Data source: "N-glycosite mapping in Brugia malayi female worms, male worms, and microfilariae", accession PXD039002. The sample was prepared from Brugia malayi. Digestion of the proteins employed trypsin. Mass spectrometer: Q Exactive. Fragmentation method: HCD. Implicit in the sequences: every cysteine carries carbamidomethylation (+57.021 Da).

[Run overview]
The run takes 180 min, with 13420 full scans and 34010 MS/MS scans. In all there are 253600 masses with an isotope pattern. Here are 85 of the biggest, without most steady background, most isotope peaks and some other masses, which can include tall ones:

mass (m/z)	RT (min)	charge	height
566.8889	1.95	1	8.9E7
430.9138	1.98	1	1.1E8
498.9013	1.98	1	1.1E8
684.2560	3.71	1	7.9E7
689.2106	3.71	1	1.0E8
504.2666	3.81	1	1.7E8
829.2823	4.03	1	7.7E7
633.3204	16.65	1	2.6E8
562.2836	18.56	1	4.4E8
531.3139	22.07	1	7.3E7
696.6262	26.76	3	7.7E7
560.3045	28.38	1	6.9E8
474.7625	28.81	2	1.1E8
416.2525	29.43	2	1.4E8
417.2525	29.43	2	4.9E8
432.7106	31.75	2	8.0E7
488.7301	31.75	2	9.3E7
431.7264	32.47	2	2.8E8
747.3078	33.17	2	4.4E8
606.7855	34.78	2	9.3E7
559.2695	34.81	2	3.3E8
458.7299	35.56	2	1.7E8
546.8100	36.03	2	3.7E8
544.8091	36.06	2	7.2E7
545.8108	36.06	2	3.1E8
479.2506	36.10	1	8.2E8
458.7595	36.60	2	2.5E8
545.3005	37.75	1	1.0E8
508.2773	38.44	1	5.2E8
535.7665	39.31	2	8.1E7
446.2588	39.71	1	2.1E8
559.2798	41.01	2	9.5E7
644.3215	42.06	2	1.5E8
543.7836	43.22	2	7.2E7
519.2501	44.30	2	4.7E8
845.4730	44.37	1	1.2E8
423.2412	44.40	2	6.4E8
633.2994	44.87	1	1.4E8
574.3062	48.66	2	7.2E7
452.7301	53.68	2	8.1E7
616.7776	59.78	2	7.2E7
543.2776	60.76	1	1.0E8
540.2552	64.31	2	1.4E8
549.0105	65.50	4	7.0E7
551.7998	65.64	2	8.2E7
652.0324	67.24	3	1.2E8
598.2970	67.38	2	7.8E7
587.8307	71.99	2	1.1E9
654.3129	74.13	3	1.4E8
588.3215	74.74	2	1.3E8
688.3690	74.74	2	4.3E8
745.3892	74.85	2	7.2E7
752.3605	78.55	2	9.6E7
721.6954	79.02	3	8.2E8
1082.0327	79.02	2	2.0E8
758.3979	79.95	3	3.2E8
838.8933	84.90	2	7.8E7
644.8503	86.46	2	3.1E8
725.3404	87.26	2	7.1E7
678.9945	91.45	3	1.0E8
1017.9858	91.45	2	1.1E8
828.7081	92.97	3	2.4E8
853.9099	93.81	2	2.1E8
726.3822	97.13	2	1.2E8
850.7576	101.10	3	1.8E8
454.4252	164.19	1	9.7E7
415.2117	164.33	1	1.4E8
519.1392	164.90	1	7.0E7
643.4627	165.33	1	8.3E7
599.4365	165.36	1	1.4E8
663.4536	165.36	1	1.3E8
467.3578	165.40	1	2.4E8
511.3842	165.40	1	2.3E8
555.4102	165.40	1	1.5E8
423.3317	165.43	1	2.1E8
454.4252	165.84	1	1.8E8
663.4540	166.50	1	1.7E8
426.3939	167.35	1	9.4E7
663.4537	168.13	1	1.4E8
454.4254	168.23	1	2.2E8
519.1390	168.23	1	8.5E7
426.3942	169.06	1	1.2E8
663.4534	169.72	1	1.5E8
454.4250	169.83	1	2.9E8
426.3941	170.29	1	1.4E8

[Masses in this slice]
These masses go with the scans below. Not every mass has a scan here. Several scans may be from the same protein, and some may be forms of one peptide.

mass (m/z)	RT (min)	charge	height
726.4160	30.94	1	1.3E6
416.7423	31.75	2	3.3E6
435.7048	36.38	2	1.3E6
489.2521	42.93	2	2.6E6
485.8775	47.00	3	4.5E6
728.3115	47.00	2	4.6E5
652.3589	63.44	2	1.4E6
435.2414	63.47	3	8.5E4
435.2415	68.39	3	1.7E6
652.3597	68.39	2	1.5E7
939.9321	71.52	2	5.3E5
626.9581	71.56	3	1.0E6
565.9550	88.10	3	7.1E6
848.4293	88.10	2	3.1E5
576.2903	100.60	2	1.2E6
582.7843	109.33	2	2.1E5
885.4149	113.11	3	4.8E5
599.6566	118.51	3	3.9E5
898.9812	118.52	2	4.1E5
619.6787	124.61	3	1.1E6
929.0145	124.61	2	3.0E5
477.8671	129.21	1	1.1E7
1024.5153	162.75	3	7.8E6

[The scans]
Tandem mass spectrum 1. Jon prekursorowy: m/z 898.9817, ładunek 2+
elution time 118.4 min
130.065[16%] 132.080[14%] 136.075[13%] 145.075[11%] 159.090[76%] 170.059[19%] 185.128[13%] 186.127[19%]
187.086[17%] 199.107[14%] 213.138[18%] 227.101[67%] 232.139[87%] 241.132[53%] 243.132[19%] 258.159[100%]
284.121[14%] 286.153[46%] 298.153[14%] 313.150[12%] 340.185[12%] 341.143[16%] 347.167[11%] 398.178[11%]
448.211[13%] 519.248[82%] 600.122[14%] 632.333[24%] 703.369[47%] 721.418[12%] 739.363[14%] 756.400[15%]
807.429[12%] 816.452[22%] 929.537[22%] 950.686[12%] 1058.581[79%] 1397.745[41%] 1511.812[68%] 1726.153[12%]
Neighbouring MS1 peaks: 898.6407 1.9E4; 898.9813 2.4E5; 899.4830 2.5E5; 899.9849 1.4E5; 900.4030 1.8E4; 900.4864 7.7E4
Assignment: WVGGPEIELIAIATDGR, almost certain, 99%
Source protein: T-complex protein 1 subunit epsilon (Bma-cct-5, A0A4E9F855)
Annotated peaks:
159.090: immonium W
185.128: int(IA)
199.107: int(PE-CO)
227.101: int(PE)
232.139: y2
243.132: int(EI)
258.159: a2
284.121: int(GPE)
286.153: b2
340.185: int(PEI)
341.143: int(GGPE)
347.167: y3
448.211: y4
519.248: y5
632.333: y6
703.369: y7
739.363: b7
756.400: y15++
816.452: y8
929.537: y9
1058.581: y10
1397.745: y13
1511.812: y15

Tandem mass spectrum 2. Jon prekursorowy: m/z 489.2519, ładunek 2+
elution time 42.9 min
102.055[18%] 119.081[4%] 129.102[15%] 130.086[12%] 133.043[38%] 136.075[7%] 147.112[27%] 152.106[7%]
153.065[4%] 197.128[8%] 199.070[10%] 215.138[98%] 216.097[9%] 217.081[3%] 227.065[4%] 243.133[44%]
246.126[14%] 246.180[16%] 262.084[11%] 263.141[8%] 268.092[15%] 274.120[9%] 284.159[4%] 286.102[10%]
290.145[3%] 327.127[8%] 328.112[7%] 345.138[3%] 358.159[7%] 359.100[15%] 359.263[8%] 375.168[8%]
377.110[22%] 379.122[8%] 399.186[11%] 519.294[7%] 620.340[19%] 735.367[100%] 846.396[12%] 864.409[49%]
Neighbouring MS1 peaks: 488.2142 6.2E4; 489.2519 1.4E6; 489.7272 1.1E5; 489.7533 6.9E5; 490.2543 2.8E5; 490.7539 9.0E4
Assignment: LEDTCLVK, almost certain, 99%
Source protein: T-complex protein 1 subunit epsilon (Bma-cct-5, A0A4E9F855)
Annotated peaks:
102.055: immonium E
129.102: y1-H2O
130.086: y1-NH3
133.043: immonium C(cam)
147.112: y1
199.070: int(DT-H2O)
215.138: a2
217.081: int(DT)
243.133: b2
246.126: int(CL-CO)
246.180: y2
262.084: int(TC)
274.120: int(CL)
358.159: b3
359.100: int(DTC-H2O)
359.263: y3
375.168: int(TCL)
377.110: int(DTC)
519.294: y4
620.340: y5
735.367: y6
846.396: y7-H2O
864.409: y7

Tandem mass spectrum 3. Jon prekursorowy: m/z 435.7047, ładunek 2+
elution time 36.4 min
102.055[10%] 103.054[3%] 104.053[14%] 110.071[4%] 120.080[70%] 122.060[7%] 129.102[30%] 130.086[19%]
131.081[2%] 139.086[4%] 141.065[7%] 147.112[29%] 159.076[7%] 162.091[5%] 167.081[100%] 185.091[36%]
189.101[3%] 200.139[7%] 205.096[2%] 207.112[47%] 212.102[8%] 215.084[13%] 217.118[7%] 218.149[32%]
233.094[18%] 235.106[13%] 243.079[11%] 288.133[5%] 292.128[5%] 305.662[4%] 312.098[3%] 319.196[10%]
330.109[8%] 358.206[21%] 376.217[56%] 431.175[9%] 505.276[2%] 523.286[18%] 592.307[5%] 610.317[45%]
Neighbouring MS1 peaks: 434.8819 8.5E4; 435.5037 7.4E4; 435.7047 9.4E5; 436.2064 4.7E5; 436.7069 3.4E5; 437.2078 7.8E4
Assignment: EMSFGTAK, almost certain, 99%
Source protein: T-complex protein 1 subunit epsilon (Bma-cct-5, A0A4E9F855)
Annotated peaks:
102.055: a1
104.053: immonium M
120.080: immonium F
129.102: y1-H2O
130.086: y1-NH3
131.081: int(GT-CO)
141.065: int(GT-H2O)
147.112: y1
159.076: int(GT)
200.139: y2-H2O
205.096: int(FG)
207.112: int(SF-CO)
218.149: y2
233.094: a2
235.106: int(SF)
243.079: b2-H2O
292.128: int(SFG)
305.662: y6++
319.196: y3
330.109: b3-H2O
358.206: y4-H2O
376.217: y4
505.276: y5-H2O
523.286: y5
592.307: y6-H2O
610.317: y6

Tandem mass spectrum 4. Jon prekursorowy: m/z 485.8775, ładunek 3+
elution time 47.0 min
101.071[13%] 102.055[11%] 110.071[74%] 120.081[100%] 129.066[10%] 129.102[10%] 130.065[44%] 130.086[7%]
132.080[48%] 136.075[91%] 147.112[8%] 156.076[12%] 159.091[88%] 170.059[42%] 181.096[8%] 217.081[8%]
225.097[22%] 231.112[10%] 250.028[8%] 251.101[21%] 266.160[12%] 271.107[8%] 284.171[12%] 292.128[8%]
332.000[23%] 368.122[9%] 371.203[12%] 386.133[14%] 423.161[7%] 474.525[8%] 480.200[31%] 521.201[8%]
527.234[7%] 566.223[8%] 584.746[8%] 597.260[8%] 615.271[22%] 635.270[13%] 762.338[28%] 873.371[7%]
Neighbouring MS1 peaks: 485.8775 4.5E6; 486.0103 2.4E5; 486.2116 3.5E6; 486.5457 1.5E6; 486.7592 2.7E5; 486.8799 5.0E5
Assignment: WTDYQFEDSHK, almost certain, 99%
Source protein: SHSP domain-containing protein (Bma-hsp-17, A0A4E9FM50)
Annotated peaks:
101.071: immonium Q
102.055: immonium E
110.071: immonium H
120.081: immonium F
129.102: y1-H2O
130.086: y1-NH3
136.075: immonium Y
147.112: y1
159.091: immonium W
217.081: int(TD)
225.097: int(SH)
266.160: y2-H2O
284.171: y2
292.128: int(YQ)
371.203: y3
480.200: p-NH3+++
527.234: y8++
566.223: b4
584.746: y9++
597.260: y5-H2O
615.271: y5
635.270: y10++
762.338: y6
873.371: y7-NH3

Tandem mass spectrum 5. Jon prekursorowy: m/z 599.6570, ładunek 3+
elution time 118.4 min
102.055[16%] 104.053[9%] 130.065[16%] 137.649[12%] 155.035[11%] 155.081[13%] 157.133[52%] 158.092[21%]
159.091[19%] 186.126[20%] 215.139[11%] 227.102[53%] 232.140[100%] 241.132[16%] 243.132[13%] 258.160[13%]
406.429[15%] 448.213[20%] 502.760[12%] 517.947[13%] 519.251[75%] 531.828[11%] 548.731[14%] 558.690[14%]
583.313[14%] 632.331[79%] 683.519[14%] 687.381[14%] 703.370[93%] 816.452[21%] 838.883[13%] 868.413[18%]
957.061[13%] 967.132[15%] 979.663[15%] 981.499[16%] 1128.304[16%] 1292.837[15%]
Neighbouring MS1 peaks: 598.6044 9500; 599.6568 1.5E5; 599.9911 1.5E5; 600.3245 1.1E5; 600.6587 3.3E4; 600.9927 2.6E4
Same neutral mass as scan 1, at another charge and at about the same time. Recurring here: that scan's y2, y4, y5, y6, y7 and y8.
Assignment: WVGGPEIELIAIATDGR, highly likely, 90%
Source protein: T-complex protein 1 subunit epsilon (Bma-cct-5, A0A4E9F855)
Annotated peaks:
102.055: immonium E
155.081: int(GP)
158.092: y1-NH3
159.091: immonium W
215.139: int(EI-CO)
227.102: int(PE)
232.140: y2
243.132: int(EI)
258.160: a2
448.213: y4
519.251: y5
632.331: y6
703.370: y7
816.452: y8
868.413: b8
981.499: b9

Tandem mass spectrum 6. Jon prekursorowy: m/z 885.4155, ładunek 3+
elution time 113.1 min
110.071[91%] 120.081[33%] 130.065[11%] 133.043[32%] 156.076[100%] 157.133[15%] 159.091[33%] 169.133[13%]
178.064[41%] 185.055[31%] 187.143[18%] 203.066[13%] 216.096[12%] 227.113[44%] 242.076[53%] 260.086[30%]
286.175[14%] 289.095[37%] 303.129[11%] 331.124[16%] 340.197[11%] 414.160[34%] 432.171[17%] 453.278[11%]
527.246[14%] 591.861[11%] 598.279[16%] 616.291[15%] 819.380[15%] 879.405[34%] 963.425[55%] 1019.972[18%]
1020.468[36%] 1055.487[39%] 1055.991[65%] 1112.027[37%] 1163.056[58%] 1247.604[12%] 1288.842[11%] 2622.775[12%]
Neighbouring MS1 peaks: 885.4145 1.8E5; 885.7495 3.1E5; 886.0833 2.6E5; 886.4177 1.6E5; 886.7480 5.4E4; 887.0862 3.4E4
Assignment: DSGATLAICQWGFDDEANHLLLAH, almost certain, 99%
Source protein: T-complex protein 1 subunit epsilon (Bma-cct-5, A0A4E9F855)
Annotated peaks:
110.071: immonium H
120.081: immonium F
133.043: immonium C(cam)
156.076: y1
159.091: immonium W
185.055: b2-H2O
203.066: b2
216.096: int(SGA)
227.113: y2
242.076: b3-H2O
260.086: b3
286.175: int(ATL)
289.095: int(CQ)
303.129: a4
331.124: b4
340.197: y3
414.160: b5-H2O
432.171: b5
453.278: y4
527.246: b6-H2O
598.279: b7-H2O
616.291: b7
819.380: y14++
879.405: p-H2O+++
963.425: y16++
1019.972: y17++
1020.468: y17++ 13C
1055.487: y18++
1055.991: y18++ 13C
1112.027: y19++
1247.604: y11

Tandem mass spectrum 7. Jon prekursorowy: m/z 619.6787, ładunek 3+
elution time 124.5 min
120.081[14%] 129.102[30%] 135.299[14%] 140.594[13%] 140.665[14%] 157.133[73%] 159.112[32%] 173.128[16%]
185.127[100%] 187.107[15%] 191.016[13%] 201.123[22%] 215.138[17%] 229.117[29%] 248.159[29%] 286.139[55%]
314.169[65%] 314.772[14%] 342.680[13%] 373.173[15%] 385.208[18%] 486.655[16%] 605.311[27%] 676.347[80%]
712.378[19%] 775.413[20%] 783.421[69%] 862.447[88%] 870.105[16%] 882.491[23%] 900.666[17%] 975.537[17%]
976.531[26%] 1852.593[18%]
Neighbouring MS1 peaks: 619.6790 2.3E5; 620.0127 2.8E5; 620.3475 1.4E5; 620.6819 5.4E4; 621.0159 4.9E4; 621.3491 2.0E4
Assignment: LAEIAVDAVLSVADLETK, almost certain, 99%
Source protein: T-complex protein 1 subunit epsilon (Bma-cct-5, A0A4E9F855)
Annotated peaks:
129.102: y1-H2O
157.133: a2
159.112: int(SV-CO)
173.128: int(LS-CO)
185.127: b2
187.107: int(SV)
201.123: int(LS)
229.117: int(DL)
248.159: y2
286.139: int(AVD)
314.169: b3
373.173: int(SVAD)
385.208: int(AEIA)
605.311: y5
676.347: y6
712.378: b7
775.413: y7
783.421: b8
862.447: y8
882.491: b9
975.537: y9

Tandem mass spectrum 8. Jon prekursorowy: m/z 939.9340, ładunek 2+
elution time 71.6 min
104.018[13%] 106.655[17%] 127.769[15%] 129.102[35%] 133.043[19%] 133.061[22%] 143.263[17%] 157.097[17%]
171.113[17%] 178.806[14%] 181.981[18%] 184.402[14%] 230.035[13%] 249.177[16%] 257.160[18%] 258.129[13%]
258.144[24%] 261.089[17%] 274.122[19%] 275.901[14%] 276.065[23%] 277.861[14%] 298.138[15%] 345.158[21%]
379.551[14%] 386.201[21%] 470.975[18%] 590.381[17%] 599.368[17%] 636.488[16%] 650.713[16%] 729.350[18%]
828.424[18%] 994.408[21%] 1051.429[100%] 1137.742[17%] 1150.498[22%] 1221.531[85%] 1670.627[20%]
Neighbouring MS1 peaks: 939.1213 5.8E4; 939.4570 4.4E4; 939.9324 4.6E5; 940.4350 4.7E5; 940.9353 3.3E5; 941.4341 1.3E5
Assignment: LGVDCLAVGTNDMEEQK, highly likely, 90%
Source protein: T-complex protein 1 subunit epsilon (Bma-cct-5, A0A4E9F855)
Annotated peaks:
129.102: y1-H2O
133.043: immonium C(cam)
171.113: b2
257.160: y2-H2O
258.144: y2-NH3
345.158: int(CLA)
386.201: y3-H2O
729.350: b7
828.424: b8
994.408: y8
1051.429: y9
1150.498: y10
1221.531: y11

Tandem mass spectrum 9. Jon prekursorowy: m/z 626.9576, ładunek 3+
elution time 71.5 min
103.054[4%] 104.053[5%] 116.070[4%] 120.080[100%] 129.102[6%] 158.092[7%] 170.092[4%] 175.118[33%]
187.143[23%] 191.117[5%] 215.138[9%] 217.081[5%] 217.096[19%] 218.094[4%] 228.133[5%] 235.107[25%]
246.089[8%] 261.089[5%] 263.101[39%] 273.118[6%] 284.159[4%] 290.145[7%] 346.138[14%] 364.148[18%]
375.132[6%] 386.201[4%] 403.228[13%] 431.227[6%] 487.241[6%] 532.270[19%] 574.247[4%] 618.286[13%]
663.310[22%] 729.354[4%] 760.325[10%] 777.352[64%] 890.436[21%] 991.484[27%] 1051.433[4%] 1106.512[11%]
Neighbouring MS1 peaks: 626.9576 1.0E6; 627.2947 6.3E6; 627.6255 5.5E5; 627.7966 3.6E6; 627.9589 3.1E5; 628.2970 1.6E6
Assignment: LGVDCLAVGTNDMEEQK, about even, 60%
Source protein: T-complex protein 1 subunit epsilon (Bma-cct-5, A0A4E9F855), if the peptide is right
Annotated peaks:
104.053: immonium M
129.102: y1-H2O
386.201: y3-H2O
729.354: b7
1051.433: y9
Probable second peptide in the scan: FDTLNMELDR, charge 2, m/z 627.29; its peaks: y1 175.118, b2 263.101, y2 290.145, b3 364.148, y3 403.228, y4 532.270, y5 663.310, y6 777.352, y7 890.436, y8 991.484, y9 1106.512

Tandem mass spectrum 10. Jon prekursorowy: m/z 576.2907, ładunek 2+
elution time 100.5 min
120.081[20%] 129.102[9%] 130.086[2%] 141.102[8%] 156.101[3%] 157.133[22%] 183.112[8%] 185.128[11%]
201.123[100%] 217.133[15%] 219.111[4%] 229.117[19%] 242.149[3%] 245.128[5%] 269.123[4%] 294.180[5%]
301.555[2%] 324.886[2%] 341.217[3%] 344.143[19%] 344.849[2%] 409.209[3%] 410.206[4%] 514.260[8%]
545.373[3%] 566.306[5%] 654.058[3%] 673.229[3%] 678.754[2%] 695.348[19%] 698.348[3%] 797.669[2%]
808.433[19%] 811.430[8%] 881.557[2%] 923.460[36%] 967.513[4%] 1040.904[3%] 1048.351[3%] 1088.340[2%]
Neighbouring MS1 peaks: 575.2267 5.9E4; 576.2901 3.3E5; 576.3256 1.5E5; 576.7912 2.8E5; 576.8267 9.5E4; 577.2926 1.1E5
Assignment: DLDIERPFF, almost certain, 99%
Source protein: SHSP domain-containing protein (Bma-hsp-17, A0A4E9FM50)
Annotated peaks:
120.081: immonium F
201.123: a2
217.133: int(PF-CO)
229.117: b2
245.128: int(PF)
344.143: b3
410.206: y3
514.260: int(DIER)
566.306: y4
695.348: y5
808.433: y6
923.460: y7

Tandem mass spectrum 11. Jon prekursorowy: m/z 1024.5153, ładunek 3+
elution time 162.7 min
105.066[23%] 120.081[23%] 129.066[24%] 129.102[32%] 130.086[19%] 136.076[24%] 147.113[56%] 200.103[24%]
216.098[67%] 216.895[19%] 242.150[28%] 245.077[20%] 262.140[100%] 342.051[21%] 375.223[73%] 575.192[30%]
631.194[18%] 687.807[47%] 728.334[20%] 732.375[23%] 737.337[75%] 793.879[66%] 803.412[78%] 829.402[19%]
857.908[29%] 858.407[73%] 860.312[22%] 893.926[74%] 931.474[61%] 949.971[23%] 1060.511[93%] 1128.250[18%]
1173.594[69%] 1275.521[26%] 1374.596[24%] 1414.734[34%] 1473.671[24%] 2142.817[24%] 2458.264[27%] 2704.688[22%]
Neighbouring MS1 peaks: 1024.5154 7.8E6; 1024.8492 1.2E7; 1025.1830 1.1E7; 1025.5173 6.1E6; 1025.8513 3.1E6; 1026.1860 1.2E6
Assignment: SQDDEIGDGTTGVVVLAGALLEQAEDLLDK, almost certain, 99%
Source protein: T-complex protein 1 subunit epsilon (Bma-cct-5, A0A4E9F855)
Annotated peaks:
129.066: int(AG)
129.102: y1-H2O
130.086: y1-NH3
147.113: y1
200.103: int(QA)
216.098: b2
242.150: int(LAG)
245.077: int(DE)
262.140: y2
375.223: y3
575.192: b5
732.375: y6
803.412: y7
860.312: b8
931.474: y8
1060.511: y9
1173.594: y10
1275.521: b13
1374.596: b14
1414.734: y13
1473.671: b15

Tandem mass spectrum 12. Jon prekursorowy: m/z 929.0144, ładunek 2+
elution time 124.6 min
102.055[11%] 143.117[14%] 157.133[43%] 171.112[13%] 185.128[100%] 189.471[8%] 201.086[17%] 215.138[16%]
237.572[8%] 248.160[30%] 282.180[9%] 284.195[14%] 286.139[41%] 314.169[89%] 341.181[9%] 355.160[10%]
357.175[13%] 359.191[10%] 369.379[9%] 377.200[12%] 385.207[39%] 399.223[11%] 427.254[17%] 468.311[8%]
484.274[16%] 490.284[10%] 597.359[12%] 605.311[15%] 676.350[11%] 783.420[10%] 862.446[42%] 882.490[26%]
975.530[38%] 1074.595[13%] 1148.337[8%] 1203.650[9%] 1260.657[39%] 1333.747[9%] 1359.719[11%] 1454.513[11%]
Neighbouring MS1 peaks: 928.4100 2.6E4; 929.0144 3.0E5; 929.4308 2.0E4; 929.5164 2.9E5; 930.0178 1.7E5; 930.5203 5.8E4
The same neutral mass as scan 7, in a different charge state and at about the same time. Shared peaks include that scan's b3, b8, b9, y2, y5, y6, y8 and y9.
Assignment: LAEIAVDAVLSVADLETK, almost certain, 99%
Source protein: T-complex protein 1 subunit epsilon (Bma-cct-5, A0A4E9F855)
Annotated peaks:
102.055: immonium E
143.117: int(AV-CO)
157.133: a2
171.112: int(AV)
185.128: b2
201.086: int(AE)
248.160: y2
284.195: int(IAV)
286.139: int(AVD)
314.169: b3
357.175: int(AVDA)
359.191: y3-H2O
377.200: y3
385.207: int(AEIA)
399.223: int(IAVD)
427.254: b4
490.284: y4
597.359: b6
605.311: y5
676.350: y6
783.420: b8
862.446: y8
882.490: b9
975.530: y9
1074.595: y10
1260.657: y12
1359.719: y13

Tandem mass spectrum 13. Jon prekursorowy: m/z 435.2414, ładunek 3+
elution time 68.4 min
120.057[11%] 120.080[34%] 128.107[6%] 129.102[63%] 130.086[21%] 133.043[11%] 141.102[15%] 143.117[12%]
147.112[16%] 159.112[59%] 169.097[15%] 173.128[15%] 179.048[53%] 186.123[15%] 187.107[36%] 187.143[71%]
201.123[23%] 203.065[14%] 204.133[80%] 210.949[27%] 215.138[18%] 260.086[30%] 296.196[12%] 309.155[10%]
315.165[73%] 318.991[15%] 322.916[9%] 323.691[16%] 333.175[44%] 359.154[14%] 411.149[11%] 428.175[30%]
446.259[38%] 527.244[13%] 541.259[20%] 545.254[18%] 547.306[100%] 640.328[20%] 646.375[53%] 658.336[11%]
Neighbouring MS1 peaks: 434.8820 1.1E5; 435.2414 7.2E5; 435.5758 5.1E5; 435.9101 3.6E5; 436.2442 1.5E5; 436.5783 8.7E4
Assignment: VSVSDGIVTIEGK, almost certain, 99%
Source protein: SHSP domain-containing protein (Bma-hsp-17, A0A4E9FM50)
Annotated peaks:
129.102: y1-H2O
130.086: y1-NH3
147.112: y1
159.112: a2
169.097: b2-H2O
173.128: int(VT-CO)
186.123: y2-H2O
187.107: b2
187.143: int(TI-CO)
201.123: int(VT)
203.065: int(SD)
204.133: y2
215.138: int(TI)
260.086: int(SDG)
315.165: y3-H2O
323.691: y6++
333.175: y3
359.154: int(VSDG)
446.259: y4
527.244: b6-H2O
545.254: b6
547.306: y5
640.328: b7-H2O
646.375: y6
658.336: b7

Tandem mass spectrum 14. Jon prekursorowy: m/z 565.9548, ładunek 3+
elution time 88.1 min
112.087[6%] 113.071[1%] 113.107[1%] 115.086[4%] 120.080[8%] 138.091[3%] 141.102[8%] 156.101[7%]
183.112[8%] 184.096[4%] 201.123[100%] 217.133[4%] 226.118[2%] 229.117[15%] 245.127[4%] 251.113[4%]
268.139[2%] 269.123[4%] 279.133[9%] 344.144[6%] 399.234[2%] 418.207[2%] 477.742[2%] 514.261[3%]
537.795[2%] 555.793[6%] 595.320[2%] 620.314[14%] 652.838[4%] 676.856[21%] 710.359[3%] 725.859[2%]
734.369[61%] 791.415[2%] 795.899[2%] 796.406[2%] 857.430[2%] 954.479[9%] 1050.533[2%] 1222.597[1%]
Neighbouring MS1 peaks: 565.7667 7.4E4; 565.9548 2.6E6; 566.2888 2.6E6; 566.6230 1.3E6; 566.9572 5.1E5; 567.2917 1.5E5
Compared with scan 10, this peptide measures about 544.28 Da heavier. Recurring here: scan 10's b2 and b3. Moved by the same mass: scan 10's y3 to 954.479 (y7 here).
Assignment: DLDIERPFFQRPY, almost certain, 99%
Source protein: SHSP domain-containing protein (Bma-hsp-17, A0A4E9FM50)
Annotated peaks:
112.087: immonium R-NH3
120.080: immonium F
201.123: a2
217.133: int(PF-CO)
229.117: b2
245.127: int(PF)
279.133: y2
344.144: b3
399.234: int(IER)
418.207: y3-NH3
477.742: y7++
514.261: int(DIER)
555.793: y8++
620.314: y9++
676.856: y10++
710.359: y5
725.859: y11-NH3++
734.369: y11++
857.430: y6
954.479: y7
1222.597: y9-NH3

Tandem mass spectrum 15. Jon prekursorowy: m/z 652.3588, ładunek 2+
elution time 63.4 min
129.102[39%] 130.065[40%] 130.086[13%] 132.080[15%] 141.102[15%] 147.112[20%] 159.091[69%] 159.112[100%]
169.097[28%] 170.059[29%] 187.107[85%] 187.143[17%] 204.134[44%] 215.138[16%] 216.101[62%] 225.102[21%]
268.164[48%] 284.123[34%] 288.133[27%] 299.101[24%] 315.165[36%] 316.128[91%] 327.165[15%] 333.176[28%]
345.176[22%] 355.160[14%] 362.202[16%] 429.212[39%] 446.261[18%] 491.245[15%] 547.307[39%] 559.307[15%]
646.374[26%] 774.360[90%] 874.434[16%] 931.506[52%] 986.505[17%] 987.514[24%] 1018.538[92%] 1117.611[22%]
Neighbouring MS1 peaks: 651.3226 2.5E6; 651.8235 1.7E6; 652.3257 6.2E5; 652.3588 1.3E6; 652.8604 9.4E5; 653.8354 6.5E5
Same neutral mass as scan 13, in a different charge state, but 5 min earlier. Recurring here: that scan's b2, y1, y2, y3, y4, y5 and y6.
Assignment: VSVSDGIVTIEGK, almost certain, 99%
Source protein: SHSP domain-containing protein (Bma-hsp-17, A0A4E9FM50)
Annotated peaks:
129.102: y1-H2O
130.086: y1-NH3
147.112: y1
159.112: a2
169.097: b2-H2O
187.107: b2
187.143: int(TI-CO)
204.134: y2
215.138: int(TI)
268.164: b3-H2O
315.165: y3-H2O
333.176: y3
446.261: y4
547.307: y5
559.307: y11++
646.374: y6
931.506: y9
1018.538: y10
1117.611: y11
Probable second peptide in the scan: WELVPADEGSAK, charge 2, m/z 651.32; its peaks: b2 316.128, y4 362.202, b3 429.212, y5 491.245, y8 774.360, y10 986.505

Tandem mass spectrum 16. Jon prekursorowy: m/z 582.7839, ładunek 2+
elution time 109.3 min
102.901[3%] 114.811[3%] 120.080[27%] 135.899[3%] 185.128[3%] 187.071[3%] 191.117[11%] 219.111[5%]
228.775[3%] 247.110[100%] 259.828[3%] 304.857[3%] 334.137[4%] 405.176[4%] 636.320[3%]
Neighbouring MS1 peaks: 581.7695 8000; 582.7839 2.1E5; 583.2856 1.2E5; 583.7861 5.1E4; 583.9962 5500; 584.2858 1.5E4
Assignment: AFADALESIPM, more likely than not, 65%
Source protein: T-complex protein 1 subunit epsilon (Bma-cct-5, A0A4E9F855), if the peptide is right
Annotated peaks:
120.080: immonium F
185.128: int(AL)
187.071: int(AD)
191.117: a2
219.111: b2
247.110: y2
334.137: int(FAD)
405.176: b4

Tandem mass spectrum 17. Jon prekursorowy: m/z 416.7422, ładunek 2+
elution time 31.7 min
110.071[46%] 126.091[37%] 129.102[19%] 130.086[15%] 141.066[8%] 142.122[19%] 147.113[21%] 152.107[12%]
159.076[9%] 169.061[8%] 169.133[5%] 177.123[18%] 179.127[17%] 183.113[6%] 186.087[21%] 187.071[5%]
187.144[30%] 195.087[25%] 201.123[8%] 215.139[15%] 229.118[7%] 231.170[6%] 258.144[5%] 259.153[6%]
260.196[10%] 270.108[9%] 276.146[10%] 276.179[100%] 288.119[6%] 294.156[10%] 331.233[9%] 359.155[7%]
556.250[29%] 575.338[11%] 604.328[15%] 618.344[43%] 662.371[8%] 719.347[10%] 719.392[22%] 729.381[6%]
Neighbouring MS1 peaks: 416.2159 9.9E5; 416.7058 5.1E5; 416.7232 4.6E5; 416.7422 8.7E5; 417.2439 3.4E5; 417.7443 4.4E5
Assignment: LTGTEALK, highly likely, 85%
Source protein: T-complex protein 1 subunit epsilon (Bma-cct-5, A0A4E9F855)
Annotated peaks:
129.102: y1-H2O
130.086: y1-NH3
147.113: y1
187.144: a2
215.139: b2
260.196: y2
270.108: int(GTE-H2O)
288.119: int(GTE)
331.233: y3
359.155: int(GTEA)
618.344: y6
719.392: y7

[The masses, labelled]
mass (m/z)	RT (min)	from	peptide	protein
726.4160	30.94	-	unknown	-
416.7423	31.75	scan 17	LTGTEALK	Bma-cct-5
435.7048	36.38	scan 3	EMSFGTAK	Bma-cct-5
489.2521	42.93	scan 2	LEDTCLVK	Bma-cct-5
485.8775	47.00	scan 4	WTDYQFEDSHK	Bma-hsp-17
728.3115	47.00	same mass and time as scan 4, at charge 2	WTDYQFEDSHK	Bma-hsp-17
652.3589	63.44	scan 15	VSVSDGIVTIEGK	Bma-hsp-17
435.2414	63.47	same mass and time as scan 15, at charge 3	VSVSDGIVTIEGK	Bma-hsp-17
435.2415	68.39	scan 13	VSVSDGIVTIEGK	Bma-hsp-17
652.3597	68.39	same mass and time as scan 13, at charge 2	VSVSDGIVTIEGK	Bma-hsp-17
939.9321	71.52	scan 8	LGVDCLAVGTNDMEEQK	Bma-cct-5
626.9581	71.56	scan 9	LGVDCLAVGTNDMEEQK (uncertain)	Bma-cct-5, if the peptide is right
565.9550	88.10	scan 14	DLDIERPFFQRPY	Bma-hsp-17
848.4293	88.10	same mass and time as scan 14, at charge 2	DLDIERPFFQRPY	Bma-hsp-17
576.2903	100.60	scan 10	DLDIERPFF	Bma-hsp-17
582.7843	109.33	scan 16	AFADALESIPM (uncertain)	Bma-cct-5, if the peptide is right
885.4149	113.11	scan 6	DSGATLAICQWGFDDEANHLLLAH	Bma-cct-5
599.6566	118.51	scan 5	WVGGPEIELIAIATDGR	Bma-cct-5
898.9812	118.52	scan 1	WVGGPEIELIAIATDGR	Bma-cct-5
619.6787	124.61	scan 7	LAEIAVDAVLSVADLETK	Bma-cct-5
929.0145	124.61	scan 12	LAEIAVDAVLSVADLETK	Bma-cct-5
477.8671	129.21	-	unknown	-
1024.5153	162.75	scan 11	SQDDEIGDGTTGVVVLAGALLEQAEDLLDK	Bma-cct-5

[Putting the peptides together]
- Scans 1, 2, 3, 5, 6, 7, 8, 11, 12 and 17: 8 peptides of T-complex protein 1 subunit epsilon (Bma-cct-5, A0A4E9F855). These scans cover residues 31-38, 100-129, 186-203, 220-227, 295-318, 325-341, 362-369 and 490-506 of its 539 residues. Scans 9 and 16 may belong here too.
- Scans 4, 10, 13, 14 and 15: 4 peptides of SHSP domain-containing protein (Bma-hsp-17, A0A4E9FM50). These scans cover residues 33-56 and 87-99 of its 162 residues.